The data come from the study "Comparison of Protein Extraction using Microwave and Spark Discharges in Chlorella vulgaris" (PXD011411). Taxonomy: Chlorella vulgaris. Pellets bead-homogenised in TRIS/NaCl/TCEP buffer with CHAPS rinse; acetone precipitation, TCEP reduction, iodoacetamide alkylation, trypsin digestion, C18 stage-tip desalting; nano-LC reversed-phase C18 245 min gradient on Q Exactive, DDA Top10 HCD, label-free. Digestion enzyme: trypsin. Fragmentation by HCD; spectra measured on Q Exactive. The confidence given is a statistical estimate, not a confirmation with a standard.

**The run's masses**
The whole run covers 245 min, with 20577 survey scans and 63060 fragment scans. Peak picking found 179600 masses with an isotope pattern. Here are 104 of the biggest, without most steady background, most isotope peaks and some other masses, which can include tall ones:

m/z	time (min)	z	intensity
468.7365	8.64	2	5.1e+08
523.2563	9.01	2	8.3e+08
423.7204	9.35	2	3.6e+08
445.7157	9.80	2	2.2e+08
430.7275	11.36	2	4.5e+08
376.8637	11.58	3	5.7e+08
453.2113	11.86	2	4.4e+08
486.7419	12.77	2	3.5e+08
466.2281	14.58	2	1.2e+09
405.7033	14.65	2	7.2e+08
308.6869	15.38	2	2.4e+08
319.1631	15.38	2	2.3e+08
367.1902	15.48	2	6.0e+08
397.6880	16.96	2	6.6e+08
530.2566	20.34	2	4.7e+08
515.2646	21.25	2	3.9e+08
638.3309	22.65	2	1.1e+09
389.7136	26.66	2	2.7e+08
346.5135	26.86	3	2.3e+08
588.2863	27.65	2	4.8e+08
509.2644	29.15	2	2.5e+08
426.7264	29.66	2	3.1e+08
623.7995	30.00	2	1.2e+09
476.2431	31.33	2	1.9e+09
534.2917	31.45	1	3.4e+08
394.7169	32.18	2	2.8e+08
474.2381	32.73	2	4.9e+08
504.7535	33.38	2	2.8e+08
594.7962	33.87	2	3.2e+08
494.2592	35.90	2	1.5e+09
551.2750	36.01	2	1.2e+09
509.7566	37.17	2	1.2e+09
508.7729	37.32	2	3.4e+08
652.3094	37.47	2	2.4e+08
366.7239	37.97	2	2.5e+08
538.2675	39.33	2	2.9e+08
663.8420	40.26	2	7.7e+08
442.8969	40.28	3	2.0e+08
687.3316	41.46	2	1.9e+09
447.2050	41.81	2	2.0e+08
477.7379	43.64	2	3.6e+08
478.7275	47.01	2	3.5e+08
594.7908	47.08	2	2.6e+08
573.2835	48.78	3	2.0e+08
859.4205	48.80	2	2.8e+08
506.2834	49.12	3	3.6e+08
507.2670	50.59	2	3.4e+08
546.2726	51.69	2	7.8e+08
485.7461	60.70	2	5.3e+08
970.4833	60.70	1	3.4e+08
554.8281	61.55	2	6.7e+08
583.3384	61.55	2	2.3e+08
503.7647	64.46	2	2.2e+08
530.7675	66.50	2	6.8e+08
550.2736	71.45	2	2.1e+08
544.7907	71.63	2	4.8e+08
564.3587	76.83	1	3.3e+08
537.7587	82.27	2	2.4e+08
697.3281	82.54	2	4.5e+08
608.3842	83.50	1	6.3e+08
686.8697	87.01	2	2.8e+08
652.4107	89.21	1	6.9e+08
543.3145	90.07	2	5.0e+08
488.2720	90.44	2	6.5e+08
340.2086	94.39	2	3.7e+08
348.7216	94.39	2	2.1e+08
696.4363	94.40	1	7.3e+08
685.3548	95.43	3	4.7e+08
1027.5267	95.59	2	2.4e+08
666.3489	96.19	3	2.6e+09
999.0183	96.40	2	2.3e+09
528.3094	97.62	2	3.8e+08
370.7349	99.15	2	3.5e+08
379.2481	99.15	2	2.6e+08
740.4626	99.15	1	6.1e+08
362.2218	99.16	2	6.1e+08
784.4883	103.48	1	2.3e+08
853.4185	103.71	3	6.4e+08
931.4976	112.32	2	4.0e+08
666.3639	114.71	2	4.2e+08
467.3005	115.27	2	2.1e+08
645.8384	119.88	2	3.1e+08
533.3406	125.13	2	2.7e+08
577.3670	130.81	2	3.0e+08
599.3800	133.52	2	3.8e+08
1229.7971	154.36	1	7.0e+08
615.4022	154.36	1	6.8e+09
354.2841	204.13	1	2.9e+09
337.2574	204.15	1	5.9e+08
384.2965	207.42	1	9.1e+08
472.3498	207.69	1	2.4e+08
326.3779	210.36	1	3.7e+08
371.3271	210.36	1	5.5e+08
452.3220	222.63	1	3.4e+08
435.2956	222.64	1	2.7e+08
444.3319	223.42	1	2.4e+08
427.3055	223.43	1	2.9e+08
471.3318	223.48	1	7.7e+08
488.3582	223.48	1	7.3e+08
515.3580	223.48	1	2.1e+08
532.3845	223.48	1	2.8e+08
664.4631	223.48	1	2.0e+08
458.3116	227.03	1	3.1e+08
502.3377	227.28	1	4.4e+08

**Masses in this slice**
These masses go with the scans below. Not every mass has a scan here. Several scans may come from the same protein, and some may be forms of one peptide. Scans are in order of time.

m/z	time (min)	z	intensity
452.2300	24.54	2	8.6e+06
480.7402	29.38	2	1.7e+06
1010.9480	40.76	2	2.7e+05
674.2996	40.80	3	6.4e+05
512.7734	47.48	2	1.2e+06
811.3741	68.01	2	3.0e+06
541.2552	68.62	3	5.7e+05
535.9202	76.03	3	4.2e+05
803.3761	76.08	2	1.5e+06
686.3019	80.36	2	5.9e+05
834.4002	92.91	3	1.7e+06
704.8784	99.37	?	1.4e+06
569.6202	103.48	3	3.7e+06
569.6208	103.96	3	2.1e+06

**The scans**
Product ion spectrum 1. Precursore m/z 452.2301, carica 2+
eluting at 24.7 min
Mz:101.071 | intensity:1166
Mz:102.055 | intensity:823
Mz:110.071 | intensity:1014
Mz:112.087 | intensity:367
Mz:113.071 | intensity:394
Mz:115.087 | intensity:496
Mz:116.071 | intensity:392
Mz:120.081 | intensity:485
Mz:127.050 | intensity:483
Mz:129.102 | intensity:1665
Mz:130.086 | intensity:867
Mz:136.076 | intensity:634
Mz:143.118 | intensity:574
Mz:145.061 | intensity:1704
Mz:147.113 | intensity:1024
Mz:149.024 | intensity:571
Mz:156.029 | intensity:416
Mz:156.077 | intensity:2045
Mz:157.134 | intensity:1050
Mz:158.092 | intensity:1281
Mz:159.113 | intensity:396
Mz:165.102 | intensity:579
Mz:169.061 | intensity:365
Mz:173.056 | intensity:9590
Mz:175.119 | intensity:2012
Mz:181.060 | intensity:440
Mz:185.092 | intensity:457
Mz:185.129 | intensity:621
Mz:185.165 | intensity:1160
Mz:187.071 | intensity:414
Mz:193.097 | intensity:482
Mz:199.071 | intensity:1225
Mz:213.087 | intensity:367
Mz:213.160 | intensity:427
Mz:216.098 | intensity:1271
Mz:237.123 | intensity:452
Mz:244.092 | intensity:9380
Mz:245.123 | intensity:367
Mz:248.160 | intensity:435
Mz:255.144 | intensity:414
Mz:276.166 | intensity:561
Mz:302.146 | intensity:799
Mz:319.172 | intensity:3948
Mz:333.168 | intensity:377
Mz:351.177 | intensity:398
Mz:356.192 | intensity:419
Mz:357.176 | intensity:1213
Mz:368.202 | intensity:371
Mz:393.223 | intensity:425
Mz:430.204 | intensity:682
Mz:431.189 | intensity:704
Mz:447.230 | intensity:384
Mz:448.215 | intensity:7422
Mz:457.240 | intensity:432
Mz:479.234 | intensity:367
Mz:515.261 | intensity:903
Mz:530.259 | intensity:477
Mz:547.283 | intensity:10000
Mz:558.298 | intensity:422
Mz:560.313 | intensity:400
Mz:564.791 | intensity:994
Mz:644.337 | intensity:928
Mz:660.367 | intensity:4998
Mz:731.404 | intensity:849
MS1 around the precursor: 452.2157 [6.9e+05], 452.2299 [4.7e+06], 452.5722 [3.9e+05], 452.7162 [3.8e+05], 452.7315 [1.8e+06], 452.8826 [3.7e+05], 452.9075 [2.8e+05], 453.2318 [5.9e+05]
Peaks accounted for: imm E at 102.055; imm R-NH3 at 112.087; a2+ at 145.061; internal AL-CO at 157.134; y1-NH3+ at 158.092; internal EG-H2O at 169.061; b2+ at 173.056; y1+ at 175.119; internal AL at 185.129; internal LV-CO at 185.165; internal EG at 187.071; internal LV at 213.160; a3+ at 216.098; b3+ at 244.092; y2-NH3+ at 245.123; y3-NH3+ at 302.146; y3+ at 319.172; b4+ at 357.176; y4-H2O+ at 430.204; y4-NH3+ at 431.189; y4+ at 448.215; y5-NH3+ at 530.259; y5+ at 547.283; y6+ at 660.367; y7+ at 731.404
Proposed peptide: DGALVEGSR
P(correct): 99%
Protein: Thioredoxin domain-containing protein (D9Q98_004341, A0A9D4YXF0)

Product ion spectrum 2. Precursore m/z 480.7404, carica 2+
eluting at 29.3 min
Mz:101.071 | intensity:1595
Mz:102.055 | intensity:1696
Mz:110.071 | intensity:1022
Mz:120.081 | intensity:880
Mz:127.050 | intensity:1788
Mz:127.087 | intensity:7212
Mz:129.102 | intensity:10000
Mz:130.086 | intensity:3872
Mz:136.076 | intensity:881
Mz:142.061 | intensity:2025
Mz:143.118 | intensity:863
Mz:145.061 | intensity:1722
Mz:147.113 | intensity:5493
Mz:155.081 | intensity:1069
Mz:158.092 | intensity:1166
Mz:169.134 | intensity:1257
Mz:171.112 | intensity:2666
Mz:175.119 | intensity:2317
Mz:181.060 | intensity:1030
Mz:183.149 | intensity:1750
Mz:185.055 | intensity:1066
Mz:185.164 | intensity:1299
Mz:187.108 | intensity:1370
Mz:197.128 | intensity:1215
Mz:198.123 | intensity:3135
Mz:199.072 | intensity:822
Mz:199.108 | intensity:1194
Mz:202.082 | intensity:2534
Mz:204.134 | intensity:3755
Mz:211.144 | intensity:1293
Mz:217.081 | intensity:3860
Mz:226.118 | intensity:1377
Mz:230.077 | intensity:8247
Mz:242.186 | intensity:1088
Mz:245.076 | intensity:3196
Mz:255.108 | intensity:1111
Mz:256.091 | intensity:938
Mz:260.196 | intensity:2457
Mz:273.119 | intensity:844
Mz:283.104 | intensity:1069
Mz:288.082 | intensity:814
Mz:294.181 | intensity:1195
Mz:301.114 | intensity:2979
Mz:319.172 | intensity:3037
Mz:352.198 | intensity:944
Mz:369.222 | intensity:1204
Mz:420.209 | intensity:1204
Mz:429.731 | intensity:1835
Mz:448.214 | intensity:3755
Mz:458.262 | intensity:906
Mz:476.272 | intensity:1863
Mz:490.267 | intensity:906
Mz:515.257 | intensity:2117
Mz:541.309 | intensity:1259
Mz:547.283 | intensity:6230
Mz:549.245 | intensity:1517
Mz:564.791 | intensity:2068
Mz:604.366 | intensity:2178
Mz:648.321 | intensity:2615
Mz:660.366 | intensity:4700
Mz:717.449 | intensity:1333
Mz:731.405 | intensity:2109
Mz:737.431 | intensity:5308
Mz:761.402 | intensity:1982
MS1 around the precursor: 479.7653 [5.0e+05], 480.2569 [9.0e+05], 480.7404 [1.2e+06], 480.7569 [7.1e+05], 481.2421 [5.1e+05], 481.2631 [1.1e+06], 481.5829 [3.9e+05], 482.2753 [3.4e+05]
Compared with scan 1, the neutral mass is about 57.02 Da heavier. Recurring here: scan 1's y1+, y3+, y4+, y5+, y6+ and y7+. Shifted by that mass: scan 1's b2+ to 230.077, b3+ to 301.114.
Peaks accounted for: imm E at 102.055; a1+ at 145.061; y1-NH3+ at 158.092; y1+ at 175.119; a2+ at 202.082; b2+ at 230.077; a3+ at 273.119; b3-H2O+ at 283.104; b3+ at 301.114; y3+ at 319.172; y4+ at 448.214; y5+ at 547.283; y6+ at 660.366; y7+ at 731.405
Proposed peptide: [Carbamidomethyl]-DGALVEGSR
P(correct): 50%
Runners-up: D[Carbamidomethyl]GALVEGSR (confidence 15%)
Positional isomers that this scan does not fully resolve.
Protein: Thioredoxin domain-containing protein (D9Q98_004341, A0A9D4YXF0), if the peptide is right

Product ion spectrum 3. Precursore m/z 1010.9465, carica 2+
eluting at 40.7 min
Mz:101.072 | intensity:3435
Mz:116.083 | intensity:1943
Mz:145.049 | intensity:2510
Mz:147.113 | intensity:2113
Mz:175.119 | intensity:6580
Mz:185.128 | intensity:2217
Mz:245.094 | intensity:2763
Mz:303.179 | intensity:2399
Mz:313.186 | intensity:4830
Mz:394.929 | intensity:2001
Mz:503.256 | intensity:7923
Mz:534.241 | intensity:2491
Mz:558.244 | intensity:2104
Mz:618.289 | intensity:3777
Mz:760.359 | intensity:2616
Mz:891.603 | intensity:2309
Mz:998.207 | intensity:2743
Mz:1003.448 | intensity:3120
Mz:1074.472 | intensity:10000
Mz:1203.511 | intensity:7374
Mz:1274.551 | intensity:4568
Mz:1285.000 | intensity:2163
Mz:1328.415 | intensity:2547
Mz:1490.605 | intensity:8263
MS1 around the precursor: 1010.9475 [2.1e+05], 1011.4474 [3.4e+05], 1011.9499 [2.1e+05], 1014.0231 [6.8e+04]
Peaks accounted for: imm Q at 101.072; y1+ at 175.119; b2+ at 185.128; y2+ at 303.179; b3+ at 313.186; y4+ at 503.256; b6+ at 618.289; y7+ at 760.359; y9+ at 1003.448; y10+ at 1074.472; y11+ at 1203.511; y12+ at 1274.551
Proposed peptide: LAQAM[Oxidation]SEAEADQAADAEQR
P(correct): 99%
Protein: Uncharacterized protein (D9Q98_009748, A0A9D4TEZ7)

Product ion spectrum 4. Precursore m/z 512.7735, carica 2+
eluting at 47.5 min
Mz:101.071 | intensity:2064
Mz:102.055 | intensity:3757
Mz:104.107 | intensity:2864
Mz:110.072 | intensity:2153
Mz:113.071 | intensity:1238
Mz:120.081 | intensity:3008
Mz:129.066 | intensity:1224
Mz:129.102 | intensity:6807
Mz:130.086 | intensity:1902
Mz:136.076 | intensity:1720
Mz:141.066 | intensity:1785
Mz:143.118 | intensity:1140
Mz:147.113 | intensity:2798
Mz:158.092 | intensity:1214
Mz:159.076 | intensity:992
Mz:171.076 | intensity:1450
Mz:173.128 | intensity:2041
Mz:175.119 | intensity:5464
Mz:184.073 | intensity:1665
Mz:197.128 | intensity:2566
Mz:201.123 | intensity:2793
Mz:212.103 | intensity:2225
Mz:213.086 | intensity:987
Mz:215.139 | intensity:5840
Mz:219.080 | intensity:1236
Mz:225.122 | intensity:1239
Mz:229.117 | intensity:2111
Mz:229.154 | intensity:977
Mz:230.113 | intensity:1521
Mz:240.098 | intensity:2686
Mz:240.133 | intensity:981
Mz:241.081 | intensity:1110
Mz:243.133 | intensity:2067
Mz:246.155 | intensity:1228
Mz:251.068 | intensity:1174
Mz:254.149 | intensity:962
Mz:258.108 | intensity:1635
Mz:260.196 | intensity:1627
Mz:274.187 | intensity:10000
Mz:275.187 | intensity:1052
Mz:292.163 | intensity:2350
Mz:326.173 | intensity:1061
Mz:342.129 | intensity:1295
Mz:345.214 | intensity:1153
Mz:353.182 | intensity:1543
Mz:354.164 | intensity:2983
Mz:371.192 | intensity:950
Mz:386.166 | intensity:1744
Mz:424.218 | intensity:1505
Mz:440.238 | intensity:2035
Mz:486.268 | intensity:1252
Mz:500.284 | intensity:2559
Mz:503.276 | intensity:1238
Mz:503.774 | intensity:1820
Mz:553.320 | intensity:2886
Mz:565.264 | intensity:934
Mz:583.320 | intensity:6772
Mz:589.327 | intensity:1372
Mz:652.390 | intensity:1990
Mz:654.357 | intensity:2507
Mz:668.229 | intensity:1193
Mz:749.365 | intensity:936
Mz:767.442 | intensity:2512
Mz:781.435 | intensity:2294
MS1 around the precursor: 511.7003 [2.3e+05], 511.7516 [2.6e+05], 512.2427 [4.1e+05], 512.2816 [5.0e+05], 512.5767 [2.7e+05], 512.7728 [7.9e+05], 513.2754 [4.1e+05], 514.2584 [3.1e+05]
Peaks accounted for: a1+ at 101.071; imm E at 102.055; y1-NH3+ at 158.092; y1+ at 175.119; a2+ at 230.113; b2-H2O+ at 240.098; b2-NH3+ at 241.081; b2+ at 258.108; y2+ at 274.187; y5++ at 292.163; b3-H2O+ at 353.182; b3-NH3+ at 354.164; b3+ at 371.192; b4-H2O+ at 424.218; y4+ at 486.268; precursor-H2O++ at 503.774; y5+ at 583.320; y6+ at 654.357; y7+ at 767.442
Proposed peptide: QELAPPDVR
P(correct): 99%
Protein: Glu-AdT subunit C (D9Q98_003805, A0A9D4TQU5)

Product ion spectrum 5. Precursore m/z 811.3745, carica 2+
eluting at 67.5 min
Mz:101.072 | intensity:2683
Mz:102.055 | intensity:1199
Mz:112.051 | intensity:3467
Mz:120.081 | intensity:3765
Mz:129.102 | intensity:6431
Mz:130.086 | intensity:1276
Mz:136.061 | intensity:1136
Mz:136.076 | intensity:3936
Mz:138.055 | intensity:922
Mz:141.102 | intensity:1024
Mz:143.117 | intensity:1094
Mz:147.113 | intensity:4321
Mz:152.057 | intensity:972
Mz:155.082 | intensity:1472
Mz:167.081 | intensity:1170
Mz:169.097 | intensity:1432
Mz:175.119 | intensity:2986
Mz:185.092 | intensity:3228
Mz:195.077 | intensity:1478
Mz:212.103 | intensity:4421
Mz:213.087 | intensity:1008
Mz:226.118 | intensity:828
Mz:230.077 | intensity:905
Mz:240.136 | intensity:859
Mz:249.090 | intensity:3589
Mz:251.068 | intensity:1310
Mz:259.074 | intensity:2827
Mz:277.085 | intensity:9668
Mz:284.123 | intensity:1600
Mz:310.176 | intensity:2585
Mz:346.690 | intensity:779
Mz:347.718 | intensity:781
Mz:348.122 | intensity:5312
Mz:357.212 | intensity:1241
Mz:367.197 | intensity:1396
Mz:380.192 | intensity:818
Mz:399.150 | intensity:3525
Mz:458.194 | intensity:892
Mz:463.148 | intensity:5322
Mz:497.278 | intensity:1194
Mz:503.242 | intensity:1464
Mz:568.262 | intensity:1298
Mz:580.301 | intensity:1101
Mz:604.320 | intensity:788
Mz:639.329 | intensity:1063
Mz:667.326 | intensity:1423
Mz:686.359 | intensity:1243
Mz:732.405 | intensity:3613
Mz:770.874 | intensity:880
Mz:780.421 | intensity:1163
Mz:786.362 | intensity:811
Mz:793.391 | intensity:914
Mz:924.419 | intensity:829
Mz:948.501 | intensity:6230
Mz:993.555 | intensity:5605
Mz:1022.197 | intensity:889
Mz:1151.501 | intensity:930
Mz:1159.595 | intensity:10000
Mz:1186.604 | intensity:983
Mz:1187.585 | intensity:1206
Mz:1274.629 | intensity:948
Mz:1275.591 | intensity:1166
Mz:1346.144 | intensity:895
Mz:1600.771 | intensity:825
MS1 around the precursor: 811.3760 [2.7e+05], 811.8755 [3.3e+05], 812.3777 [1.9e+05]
Peaks accounted for: imm E at 102.055; y1-H2O+ at 129.102; y1-NH3+ at 130.086; imm Y at 136.076; internal PA-CO at 141.102; y1+ at 147.113; internal PA at 169.097; internal PN at 212.103; b2-CH4SO+ at 213.087; a2+ at 249.090; b2-H2O+ at 259.074; b2+ at 277.085; b3-CH4SO+ at 284.123; y2+ at 310.176; b3+ at 348.122; internal PNPA at 380.192; b4-CH4SO+ at 399.150; b4+ at 463.148; y4+ at 568.262; y10++ at 580.301; internal PALVEE at 639.329; y5+ at 667.326; y6+ at 780.421; y8+ at 948.501; y10+ at 1159.595; y11+ at 1274.629
Proposed peptide: M[Oxidation]EADPNPALVEEYK
P(correct): 99%
Protein: Thioredoxin domain-containing protein (D9Q98_004341, A0A9D4YXF0)

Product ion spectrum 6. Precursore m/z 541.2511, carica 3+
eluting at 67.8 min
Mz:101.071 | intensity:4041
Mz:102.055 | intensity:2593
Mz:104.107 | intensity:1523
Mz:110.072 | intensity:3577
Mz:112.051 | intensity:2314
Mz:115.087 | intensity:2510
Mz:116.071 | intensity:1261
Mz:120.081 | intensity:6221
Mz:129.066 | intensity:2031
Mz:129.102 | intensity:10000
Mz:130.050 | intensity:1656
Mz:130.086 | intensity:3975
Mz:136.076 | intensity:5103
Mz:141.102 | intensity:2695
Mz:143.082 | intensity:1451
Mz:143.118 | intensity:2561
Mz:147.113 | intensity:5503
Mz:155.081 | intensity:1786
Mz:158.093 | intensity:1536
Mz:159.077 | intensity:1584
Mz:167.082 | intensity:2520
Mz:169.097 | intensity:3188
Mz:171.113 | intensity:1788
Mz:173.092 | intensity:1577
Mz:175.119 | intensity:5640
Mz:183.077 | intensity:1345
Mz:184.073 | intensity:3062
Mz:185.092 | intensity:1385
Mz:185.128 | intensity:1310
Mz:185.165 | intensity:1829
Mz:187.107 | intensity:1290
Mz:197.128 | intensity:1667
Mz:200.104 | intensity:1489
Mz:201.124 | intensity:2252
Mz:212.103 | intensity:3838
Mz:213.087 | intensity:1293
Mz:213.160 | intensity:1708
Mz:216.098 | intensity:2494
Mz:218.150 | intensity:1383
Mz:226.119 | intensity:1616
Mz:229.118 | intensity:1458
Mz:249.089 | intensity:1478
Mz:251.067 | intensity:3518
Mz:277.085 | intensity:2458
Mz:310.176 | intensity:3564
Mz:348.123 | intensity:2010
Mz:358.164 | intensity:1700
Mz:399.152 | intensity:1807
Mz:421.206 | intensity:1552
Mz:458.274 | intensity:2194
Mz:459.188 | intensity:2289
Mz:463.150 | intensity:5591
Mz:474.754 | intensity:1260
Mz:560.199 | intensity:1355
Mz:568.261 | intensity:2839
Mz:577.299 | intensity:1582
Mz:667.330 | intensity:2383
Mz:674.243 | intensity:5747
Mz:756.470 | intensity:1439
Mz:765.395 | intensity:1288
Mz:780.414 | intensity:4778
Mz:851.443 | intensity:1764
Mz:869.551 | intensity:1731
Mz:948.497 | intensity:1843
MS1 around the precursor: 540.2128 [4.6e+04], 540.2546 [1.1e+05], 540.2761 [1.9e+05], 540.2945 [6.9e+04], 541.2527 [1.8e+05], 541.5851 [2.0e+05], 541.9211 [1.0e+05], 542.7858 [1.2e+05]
Same neutral mass as scan 5, at another charge and at about the same time. Shared peaks include scan 5's b3+, b4+, y1+, y2+, y4+, y5+, y6+ and y8+.
Peaks accounted for: imm E at 102.055; y1-H2O+ at 129.102; y1-NH3+ at 130.086; imm Y at 136.076; y1+ at 147.113; b2-CH4SO+ at 213.087; a2+ at 249.089; b2+ at 277.085; y2+ at 310.176; b3+ at 348.123; b4-CH4SO+ at 399.152; y3-H2O+ at 421.206; b4+ at 463.150; y8++ at 474.754; b5+ at 560.199; y4+ at 568.261; y5+ at 667.330; b6+ at 674.243; y6+ at 780.414; y7+ at 851.443; y8+ at 948.497
Proposed peptide: M[Oxidation]EADPNPALVEEYK
P(correct): 99%
Protein: Thioredoxin domain-containing protein (D9Q98_004341, A0A9D4YXF0)

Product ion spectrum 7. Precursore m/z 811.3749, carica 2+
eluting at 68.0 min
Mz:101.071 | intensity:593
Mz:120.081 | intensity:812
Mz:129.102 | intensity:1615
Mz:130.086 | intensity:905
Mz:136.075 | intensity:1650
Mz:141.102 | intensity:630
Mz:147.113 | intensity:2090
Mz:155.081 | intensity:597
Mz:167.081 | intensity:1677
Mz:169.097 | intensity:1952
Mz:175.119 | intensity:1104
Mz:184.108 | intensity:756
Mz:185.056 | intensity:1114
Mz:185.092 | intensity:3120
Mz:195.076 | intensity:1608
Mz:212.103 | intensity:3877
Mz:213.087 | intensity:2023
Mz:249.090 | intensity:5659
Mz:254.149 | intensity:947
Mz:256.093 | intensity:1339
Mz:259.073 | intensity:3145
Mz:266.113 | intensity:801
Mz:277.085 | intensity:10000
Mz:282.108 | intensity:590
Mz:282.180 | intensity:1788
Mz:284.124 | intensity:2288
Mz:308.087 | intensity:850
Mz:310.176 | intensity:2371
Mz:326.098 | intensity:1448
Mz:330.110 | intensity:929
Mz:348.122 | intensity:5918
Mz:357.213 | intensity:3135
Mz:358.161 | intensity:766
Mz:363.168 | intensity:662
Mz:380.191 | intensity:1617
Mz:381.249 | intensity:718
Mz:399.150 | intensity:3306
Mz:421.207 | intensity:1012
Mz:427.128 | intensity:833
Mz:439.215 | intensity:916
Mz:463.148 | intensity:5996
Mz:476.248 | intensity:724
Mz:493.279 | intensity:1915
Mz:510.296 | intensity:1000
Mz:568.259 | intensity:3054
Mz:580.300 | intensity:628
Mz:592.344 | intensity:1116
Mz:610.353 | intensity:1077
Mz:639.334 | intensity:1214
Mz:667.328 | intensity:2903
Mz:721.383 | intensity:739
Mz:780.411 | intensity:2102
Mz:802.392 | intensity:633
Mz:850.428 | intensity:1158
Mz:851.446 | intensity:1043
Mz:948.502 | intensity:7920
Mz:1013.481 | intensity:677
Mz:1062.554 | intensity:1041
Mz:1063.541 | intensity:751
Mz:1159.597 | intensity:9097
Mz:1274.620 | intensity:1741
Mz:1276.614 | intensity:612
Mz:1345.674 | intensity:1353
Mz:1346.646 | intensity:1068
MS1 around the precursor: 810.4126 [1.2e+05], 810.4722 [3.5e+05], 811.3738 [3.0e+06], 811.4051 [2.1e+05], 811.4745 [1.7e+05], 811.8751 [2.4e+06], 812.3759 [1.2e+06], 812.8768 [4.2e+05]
The same precursor as scan 5. The peaks in common include that scan's y2+, y4+, y5+, y6+, y8+, y10+, y10++ and y11+.
Peaks accounted for: y1-H2O+ at 129.102; y1-NH3+ at 130.086; imm Y at 136.075; internal PA-CO at 141.102; y1+ at 147.113; internal PA at 169.097; internal PN-CO at 184.108; internal PN at 212.103; b2-CH4SO+ at 213.087; a2+ at 249.090; b2-H2O+ at 259.073; b2+ at 277.085; internal PAL at 282.180; b3-CH4SO+ at 284.124; y2+ at 310.176; b3-H2O+ at 330.110; b3+ at 348.122; internal VEE at 358.161; internal PNPA at 380.191; internal PALV at 381.249; b4-CH4SO+ at 399.150; y3-H2O+ at 421.207; y3+ at 439.215; b4+ at 463.148; internal PNPAL at 493.279; y4+ at 568.259; y10++ at 580.300; internal PNPALV at 592.344; internal PALVEE at 639.334; y5+ at 667.328; y6+ at 780.411; y7+ at 851.446; y8+ at 948.502; y10+ at 1159.597; y11+ at 1274.620
Proposed peptide: M[Oxidation]EADPNPALVEEYK
P(correct): 99%
Protein: Thioredoxin domain-containing protein (D9Q98_004341, A0A9D4YXF0)

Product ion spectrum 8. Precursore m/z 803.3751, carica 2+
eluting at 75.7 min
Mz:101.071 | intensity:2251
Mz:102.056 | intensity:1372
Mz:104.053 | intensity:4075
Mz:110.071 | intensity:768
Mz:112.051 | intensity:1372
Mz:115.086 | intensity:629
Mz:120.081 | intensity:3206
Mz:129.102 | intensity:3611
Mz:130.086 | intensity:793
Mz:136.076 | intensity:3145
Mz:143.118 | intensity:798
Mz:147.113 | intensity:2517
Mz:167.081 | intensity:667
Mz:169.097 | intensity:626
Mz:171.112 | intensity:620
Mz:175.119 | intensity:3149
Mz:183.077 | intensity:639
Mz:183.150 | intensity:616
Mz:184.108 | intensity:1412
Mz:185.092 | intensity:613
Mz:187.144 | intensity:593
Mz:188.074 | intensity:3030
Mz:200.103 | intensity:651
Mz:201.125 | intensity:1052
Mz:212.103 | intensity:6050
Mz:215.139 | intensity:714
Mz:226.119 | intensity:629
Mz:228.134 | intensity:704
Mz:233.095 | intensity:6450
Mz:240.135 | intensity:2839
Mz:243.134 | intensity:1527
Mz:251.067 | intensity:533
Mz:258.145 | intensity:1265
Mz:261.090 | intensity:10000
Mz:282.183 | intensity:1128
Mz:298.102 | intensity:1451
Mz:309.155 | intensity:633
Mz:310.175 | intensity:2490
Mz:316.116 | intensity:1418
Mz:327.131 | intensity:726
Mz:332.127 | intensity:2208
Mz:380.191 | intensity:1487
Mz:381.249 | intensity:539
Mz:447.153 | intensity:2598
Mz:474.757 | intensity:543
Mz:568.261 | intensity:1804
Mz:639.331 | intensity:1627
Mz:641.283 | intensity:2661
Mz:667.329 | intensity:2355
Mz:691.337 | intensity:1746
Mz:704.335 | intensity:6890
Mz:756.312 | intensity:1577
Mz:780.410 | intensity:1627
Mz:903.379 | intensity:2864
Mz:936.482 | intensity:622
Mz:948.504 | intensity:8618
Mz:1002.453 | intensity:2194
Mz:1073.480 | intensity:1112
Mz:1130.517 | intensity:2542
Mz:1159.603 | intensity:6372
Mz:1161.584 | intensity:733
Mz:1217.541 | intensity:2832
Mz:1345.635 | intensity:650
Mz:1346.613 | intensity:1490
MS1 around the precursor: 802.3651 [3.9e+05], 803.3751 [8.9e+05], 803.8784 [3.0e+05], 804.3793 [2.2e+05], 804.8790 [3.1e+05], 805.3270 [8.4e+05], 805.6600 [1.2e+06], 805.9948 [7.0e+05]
Relative to scan 6, the neutral mass is about 16.00 Da lighter. The peaks in common include scan 6's y1+, y2+, y4+, y5+, y6+, y8+ and y8++. Moved by the same mass: scan 6's b2+ to 261.090, b3+ to 332.127, b4+ to 447.153.
Peaks accounted for: imm E at 102.056; imm M at 104.053; y1-H2O+ at 129.102; y1-NH3+ at 130.086; imm Y at 136.076; y1+ at 147.113; internal PA at 169.097; internal PN-CO at 184.108; internal PN at 212.103; a2+ at 233.095; b2+ at 261.090; internal PAL at 282.183; internal EAD-H2O at 298.102; internal PNP at 309.155; y2+ at 310.175; internal EAD at 316.116; internal DPN at 327.131; b3+ at 332.127; internal PNPA at 380.191; internal PALV at 381.249; b4+ at 447.153; y8++ at 474.757; y4+ at 568.261; internal PALVEE at 639.331; y5+ at 667.329; y6+ at 780.410; y8+ at 948.504; y10+ at 1159.603
Proposed peptide: MEADPNPALVEEYK
P(correct): 99%
Protein: Thioredoxin domain-containing protein (D9Q98_004341, A0A9D4YXF0)
Likely interfering peptide: GSLESGAVFDSSYER, 2+, precursor 802.36. Ions: y1+ at 175.119; b3+ at 258.145; y5+ at 641.283; y6+ at 756.312; y7+ at 903.379; y8+ at 1002.453; y11+ at 1217.541

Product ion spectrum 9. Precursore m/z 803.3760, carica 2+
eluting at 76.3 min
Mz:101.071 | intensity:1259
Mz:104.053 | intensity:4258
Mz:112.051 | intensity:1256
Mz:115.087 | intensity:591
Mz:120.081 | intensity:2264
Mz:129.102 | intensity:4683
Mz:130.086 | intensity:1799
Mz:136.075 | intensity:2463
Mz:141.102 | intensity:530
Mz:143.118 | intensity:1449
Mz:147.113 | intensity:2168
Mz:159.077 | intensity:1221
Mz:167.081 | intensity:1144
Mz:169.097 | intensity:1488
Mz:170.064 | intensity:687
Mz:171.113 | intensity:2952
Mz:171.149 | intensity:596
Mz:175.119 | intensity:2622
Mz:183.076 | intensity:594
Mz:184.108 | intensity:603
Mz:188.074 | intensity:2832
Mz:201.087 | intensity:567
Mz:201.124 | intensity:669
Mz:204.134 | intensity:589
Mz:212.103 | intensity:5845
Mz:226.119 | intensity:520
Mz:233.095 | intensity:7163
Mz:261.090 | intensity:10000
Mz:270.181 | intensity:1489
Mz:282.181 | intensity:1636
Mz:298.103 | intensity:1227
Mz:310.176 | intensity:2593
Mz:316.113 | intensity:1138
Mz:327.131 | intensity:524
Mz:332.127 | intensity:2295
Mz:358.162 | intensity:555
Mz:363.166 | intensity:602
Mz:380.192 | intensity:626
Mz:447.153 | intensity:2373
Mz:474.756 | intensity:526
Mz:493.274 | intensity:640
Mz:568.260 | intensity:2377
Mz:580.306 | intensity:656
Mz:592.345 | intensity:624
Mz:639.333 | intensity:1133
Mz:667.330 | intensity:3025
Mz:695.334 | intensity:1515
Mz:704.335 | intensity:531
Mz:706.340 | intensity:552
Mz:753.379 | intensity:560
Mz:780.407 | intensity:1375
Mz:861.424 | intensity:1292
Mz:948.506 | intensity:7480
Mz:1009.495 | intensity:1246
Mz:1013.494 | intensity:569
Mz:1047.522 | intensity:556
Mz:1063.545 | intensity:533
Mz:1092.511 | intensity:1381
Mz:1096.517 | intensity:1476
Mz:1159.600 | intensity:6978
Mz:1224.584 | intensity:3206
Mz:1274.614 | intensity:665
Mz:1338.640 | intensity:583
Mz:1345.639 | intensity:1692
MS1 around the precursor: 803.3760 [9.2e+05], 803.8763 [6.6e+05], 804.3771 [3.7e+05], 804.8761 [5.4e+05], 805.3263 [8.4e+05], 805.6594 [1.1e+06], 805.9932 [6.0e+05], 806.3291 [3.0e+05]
The same precursor as scan 8. Shared peaks include scan 8's y1+, y2+, y4+, y5+, y6+, y8+, y8++ and y10+.
Peaks accounted for: imm M at 104.053; y1-H2O+ at 129.102; y1-NH3+ at 130.086; imm Y at 136.075; internal PA-CO at 141.102; y1+ at 147.113; internal PA at 169.097; internal EA-H2O at 183.076; internal PN-CO at 184.108; internal EA at 201.087; internal PN at 212.103; a2+ at 233.095; b2+ at 261.090; internal PAL at 282.181; internal EAD-H2O at 298.103; y2+ at 310.176; internal EAD at 316.113; internal DPN at 327.131; b3+ at 332.127; internal VEE at 358.162; internal PNPA at 380.192; b4+ at 447.153; y8++ at 474.756; internal PNPAL at 493.274; y4+ at 568.260; y10++ at 580.306; internal PNPALV at 592.345; internal PALVEE at 639.333; y5+ at 667.330; y6+ at 780.407; y8+ at 948.506; y10+ at 1159.600; y11+ at 1274.614
Proposed peptide: MEADPNPALVEEYK
P(correct): 99%
Protein: Thioredoxin domain-containing protein (D9Q98_004341, A0A9D4YXF0)

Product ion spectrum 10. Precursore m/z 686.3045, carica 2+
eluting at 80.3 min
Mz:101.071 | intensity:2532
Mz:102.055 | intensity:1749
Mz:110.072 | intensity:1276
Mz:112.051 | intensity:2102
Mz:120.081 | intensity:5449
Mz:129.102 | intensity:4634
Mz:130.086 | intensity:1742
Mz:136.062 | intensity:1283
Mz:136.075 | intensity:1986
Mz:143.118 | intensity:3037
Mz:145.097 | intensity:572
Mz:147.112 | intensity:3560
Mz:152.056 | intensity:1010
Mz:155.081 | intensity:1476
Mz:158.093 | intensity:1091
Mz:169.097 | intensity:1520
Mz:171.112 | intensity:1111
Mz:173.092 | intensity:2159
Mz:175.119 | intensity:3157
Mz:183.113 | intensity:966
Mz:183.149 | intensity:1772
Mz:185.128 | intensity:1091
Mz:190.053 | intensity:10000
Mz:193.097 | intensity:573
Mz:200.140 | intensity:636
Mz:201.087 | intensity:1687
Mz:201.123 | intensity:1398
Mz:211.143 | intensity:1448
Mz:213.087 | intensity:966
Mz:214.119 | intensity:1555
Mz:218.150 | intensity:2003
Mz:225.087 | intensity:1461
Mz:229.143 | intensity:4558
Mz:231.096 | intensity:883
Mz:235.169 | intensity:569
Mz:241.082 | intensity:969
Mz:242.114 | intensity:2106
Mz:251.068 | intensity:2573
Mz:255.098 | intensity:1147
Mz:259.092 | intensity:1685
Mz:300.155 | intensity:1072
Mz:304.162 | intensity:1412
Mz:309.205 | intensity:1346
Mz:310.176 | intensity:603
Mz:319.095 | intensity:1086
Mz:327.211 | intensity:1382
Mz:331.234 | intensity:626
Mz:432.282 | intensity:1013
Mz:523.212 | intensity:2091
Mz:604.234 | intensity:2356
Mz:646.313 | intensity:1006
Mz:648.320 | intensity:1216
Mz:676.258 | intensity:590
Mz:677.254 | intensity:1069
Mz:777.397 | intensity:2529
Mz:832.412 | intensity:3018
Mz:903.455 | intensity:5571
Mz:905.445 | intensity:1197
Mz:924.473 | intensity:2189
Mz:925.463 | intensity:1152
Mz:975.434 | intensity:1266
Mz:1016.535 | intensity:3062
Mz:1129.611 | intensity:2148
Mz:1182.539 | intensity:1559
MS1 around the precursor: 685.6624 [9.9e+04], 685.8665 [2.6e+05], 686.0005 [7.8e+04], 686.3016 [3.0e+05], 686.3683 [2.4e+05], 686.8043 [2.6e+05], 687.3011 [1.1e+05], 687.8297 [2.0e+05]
Peaks accounted for: imm E at 102.055; imm F at 120.081; y1-H2O+ at 129.102; y1-NH3+ at 130.086; y1+ at 147.112; b1+ at 190.053; y2-H2O+ at 200.140; y2-NH3+ at 201.123; y2+ at 218.150; b2-CH4SO+ at 255.098; b2+ at 319.095; y3+ at 331.234; y4+ at 432.282; y7+ at 777.397; y8+ at 924.473; y10+ at 1182.539
Proposed peptide: [Acetyl]-M[Oxidation]EEFSEETLAK
P(correct): 99%
Protein: non-specific serine/threonine protein kinase (D9Q98_001792, A0A9D4YZP0)

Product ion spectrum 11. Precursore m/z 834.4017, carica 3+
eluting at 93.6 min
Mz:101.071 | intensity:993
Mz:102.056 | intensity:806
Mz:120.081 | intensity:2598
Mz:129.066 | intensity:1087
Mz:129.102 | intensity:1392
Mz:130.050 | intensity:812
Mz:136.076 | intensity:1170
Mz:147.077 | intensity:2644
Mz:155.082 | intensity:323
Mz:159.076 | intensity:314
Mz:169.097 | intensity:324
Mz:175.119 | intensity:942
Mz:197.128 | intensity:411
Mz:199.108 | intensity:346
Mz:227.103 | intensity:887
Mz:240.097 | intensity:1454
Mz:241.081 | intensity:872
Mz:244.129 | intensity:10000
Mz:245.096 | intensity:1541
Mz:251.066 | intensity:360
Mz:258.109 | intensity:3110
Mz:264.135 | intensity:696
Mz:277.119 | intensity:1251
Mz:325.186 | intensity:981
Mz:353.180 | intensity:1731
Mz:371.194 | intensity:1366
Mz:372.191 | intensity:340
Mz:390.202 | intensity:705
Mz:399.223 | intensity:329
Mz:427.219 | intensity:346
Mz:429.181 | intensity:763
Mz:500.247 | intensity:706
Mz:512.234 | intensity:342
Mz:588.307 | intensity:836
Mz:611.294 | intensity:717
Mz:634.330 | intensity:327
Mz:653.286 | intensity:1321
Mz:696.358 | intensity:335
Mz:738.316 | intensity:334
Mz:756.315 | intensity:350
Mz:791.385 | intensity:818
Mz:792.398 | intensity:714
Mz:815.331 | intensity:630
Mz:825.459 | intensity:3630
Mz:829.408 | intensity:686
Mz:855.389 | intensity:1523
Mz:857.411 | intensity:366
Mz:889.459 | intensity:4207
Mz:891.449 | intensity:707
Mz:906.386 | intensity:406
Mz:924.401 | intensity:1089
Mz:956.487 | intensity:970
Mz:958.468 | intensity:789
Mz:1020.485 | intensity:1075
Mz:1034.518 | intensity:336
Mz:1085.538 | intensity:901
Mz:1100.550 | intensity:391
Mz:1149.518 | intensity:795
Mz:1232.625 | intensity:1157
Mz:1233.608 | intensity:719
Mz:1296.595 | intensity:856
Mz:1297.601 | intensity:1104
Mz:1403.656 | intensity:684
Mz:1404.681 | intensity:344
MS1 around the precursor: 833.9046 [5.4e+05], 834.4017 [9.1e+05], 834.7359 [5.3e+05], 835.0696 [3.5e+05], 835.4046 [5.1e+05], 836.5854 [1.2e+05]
Peaks accounted for: none
Proposed peptide: no peptide assigned

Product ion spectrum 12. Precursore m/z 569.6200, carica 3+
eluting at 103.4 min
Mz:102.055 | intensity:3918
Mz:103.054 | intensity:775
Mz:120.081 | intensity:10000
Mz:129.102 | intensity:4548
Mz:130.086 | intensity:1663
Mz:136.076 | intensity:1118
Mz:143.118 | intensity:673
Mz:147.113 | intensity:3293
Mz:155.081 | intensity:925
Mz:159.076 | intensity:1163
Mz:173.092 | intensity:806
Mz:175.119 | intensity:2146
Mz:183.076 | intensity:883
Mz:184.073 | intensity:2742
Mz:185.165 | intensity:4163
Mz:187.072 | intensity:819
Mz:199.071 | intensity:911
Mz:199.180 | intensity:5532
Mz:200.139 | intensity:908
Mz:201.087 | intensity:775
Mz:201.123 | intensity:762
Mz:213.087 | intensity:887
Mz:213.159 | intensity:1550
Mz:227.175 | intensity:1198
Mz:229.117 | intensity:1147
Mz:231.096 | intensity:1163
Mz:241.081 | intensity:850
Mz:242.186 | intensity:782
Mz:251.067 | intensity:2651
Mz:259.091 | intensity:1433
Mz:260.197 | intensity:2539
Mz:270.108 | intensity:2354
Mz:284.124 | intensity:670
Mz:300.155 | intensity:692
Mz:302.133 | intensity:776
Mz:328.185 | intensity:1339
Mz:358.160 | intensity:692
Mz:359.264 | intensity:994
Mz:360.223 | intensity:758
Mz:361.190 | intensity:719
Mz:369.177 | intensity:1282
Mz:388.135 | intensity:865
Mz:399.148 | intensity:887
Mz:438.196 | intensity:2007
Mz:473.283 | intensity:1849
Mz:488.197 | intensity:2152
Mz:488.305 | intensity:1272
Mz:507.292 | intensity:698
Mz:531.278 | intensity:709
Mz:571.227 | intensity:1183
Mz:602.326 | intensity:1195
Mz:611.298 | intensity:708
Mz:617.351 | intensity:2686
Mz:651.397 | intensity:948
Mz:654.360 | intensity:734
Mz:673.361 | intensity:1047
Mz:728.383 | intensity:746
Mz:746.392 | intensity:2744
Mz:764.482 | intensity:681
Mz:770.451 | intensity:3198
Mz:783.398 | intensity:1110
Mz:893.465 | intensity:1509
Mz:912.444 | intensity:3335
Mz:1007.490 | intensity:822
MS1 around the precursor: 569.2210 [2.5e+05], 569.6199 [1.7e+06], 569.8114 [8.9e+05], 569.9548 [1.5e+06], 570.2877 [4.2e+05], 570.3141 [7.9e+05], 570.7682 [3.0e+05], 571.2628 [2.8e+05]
Peaks accounted for: imm E at 102.055; imm F at 120.081; y1-H2O+ at 129.102; y1-NH3+ at 130.086; y1+ at 147.113; a2+ at 185.165; b2+ at 213.159; y2-H2O+ at 242.186; y2+ at 260.197; internal ATE-H2O at 284.124; internal LDA at 300.155; internal ATE at 302.133; b3+ at 328.185; internal EEV at 358.160; y3+ at 359.264; internal EEE at 388.135; y4+ at 488.305; b6-H2O+ at 611.298; y5+ at 617.351; y6-H2O+ at 728.383; y6+ at 746.392; y7+ at 893.465
Proposed peptide: VLDATEANFEEEVLK
P(correct): 99%
Protein: Thioredoxin domain-containing protein (D9Q98_004341, A0A9D4YXF0)

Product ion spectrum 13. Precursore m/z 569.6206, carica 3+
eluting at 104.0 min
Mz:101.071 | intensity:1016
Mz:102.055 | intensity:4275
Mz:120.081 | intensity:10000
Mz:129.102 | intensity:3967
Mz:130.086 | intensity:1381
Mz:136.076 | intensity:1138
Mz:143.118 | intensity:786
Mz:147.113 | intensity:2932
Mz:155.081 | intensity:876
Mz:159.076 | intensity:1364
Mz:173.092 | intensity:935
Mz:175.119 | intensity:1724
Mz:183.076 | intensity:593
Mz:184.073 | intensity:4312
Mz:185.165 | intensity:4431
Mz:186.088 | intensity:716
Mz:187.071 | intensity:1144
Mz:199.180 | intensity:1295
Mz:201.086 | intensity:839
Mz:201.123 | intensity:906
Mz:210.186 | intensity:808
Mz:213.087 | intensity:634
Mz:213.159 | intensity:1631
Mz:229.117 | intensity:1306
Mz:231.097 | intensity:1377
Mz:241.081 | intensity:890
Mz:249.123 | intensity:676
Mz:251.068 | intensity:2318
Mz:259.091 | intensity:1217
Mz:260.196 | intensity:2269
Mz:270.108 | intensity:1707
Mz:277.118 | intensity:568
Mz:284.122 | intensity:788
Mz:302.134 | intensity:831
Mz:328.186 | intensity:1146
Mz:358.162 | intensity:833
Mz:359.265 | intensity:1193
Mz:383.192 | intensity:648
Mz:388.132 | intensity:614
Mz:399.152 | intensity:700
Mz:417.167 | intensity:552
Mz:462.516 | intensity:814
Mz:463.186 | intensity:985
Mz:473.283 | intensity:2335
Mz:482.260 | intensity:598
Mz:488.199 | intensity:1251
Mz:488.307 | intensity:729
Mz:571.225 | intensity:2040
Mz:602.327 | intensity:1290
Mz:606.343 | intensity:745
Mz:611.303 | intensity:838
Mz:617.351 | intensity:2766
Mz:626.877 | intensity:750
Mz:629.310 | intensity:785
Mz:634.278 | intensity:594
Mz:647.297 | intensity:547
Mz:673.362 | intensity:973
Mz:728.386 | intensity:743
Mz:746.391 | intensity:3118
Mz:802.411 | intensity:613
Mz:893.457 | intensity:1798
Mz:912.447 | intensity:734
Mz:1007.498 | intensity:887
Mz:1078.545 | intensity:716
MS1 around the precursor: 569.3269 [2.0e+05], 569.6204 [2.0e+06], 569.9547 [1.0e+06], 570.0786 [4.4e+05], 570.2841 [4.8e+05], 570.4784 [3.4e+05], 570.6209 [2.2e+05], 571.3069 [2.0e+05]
Same precursor as scan 12. The peaks in common include scan 12's b3+, y1+, y2+, y3+, y4+, y5+, y6+ and y7+.
Peaks accounted for: imm E at 102.055; imm F at 120.081; y1-H2O+ at 129.102; y1-NH3+ at 130.086; y1+ at 147.113; internal AT-H2O at 155.081; internal DA-CO at 159.076; internal AT at 173.092; internal EA-H2O at 183.076; a2+ at 185.165; internal AN at 186.088; internal DA at 187.071; internal EA at 201.086; internal LD-CO at 201.123; internal TE-H2O at 213.087; b2+ at 213.159; internal LD at 229.117; internal TE at 231.097; internal EE-H2O at 241.081; internal FE-CO at 249.123; internal EE at 259.091; y2+ at 260.196; internal FE at 277.118; internal ATE-H2O at 284.122; internal ATE at 302.134; b3+ at 328.186; internal EEV at 358.162; y3+ at 359.265; internal EEE at 388.132; b5-H2O+ at 482.260; y4+ at 488.307; b6-H2O+ at 611.303; y5+ at 617.351; b6+ at 629.310; y6-H2O+ at 728.386; y6+ at 746.391; y7+ at 893.457; y8+ at 1007.498; y9+ at 1078.545
Proposed peptide: VLDATEANFEEEVLK
P(correct): 99%
Protein: Thioredoxin domain-containing protein (D9Q98_004341, A0A9D4YXF0)

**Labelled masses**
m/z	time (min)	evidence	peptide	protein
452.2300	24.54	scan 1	DGALVEGSR	Thioredoxin domain-containing protein (A0A9D4YXF0)
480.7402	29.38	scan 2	[Carbamidomethyl]-DGALVEGSR (uncertain)	Thioredoxin domain-containing protein (A0A9D4YXF0), if the peptide is right
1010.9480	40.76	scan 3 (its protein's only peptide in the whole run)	LAQAM[Oxidation]SEAEADQAADAEQR	Uncharacterized protein (A0A9D4TEZ7) (rests on one peptide)
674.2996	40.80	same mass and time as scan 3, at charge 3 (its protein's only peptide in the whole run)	LAQAM[Oxidation]SEAEADQAADAEQR	Uncharacterized protein (A0A9D4TEZ7) (rests on one peptide)
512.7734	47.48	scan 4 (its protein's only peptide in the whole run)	QELAPPDVR	Glu-AdT subunit C (A0A9D4TQU5) (rests on one peptide)
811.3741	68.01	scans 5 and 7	M[Oxidation]EADPNPALVEEYK	Thioredoxin domain-containing protein (A0A9D4YXF0)
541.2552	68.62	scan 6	M[Oxidation]EADPNPALVEEYK	Thioredoxin domain-containing protein (A0A9D4YXF0)
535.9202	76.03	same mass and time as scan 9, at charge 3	MEADPNPALVEEYK	Thioredoxin domain-containing protein (A0A9D4YXF0)
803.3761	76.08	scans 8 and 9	MEADPNPALVEEYK	Thioredoxin domain-containing protein (A0A9D4YXF0)
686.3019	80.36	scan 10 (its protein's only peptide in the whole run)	[Acetyl]-M[Oxidation]EEFSEETLAK	non-specific serine/threonine protein kinase (A0A9D4YZP0) (rests on one peptide)
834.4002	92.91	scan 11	unassigned	-
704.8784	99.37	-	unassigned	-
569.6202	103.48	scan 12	VLDATEANFEEEVLK	Thioredoxin domain-containing protein (A0A9D4YXF0)
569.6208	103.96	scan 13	VLDATEANFEEEVLK	Thioredoxin domain-containing protein (A0A9D4YXF0)

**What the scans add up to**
- Scans 1, 5, 6, 7, 8, 9, 12 and 13: 3 peptides of Thioredoxin domain-containing protein (D9Q98_004341, A0A9D4YXF0). These scans cover residues 63-77, 117-130 and 142-150 of its 179 residues. Scan 2 may belong here too.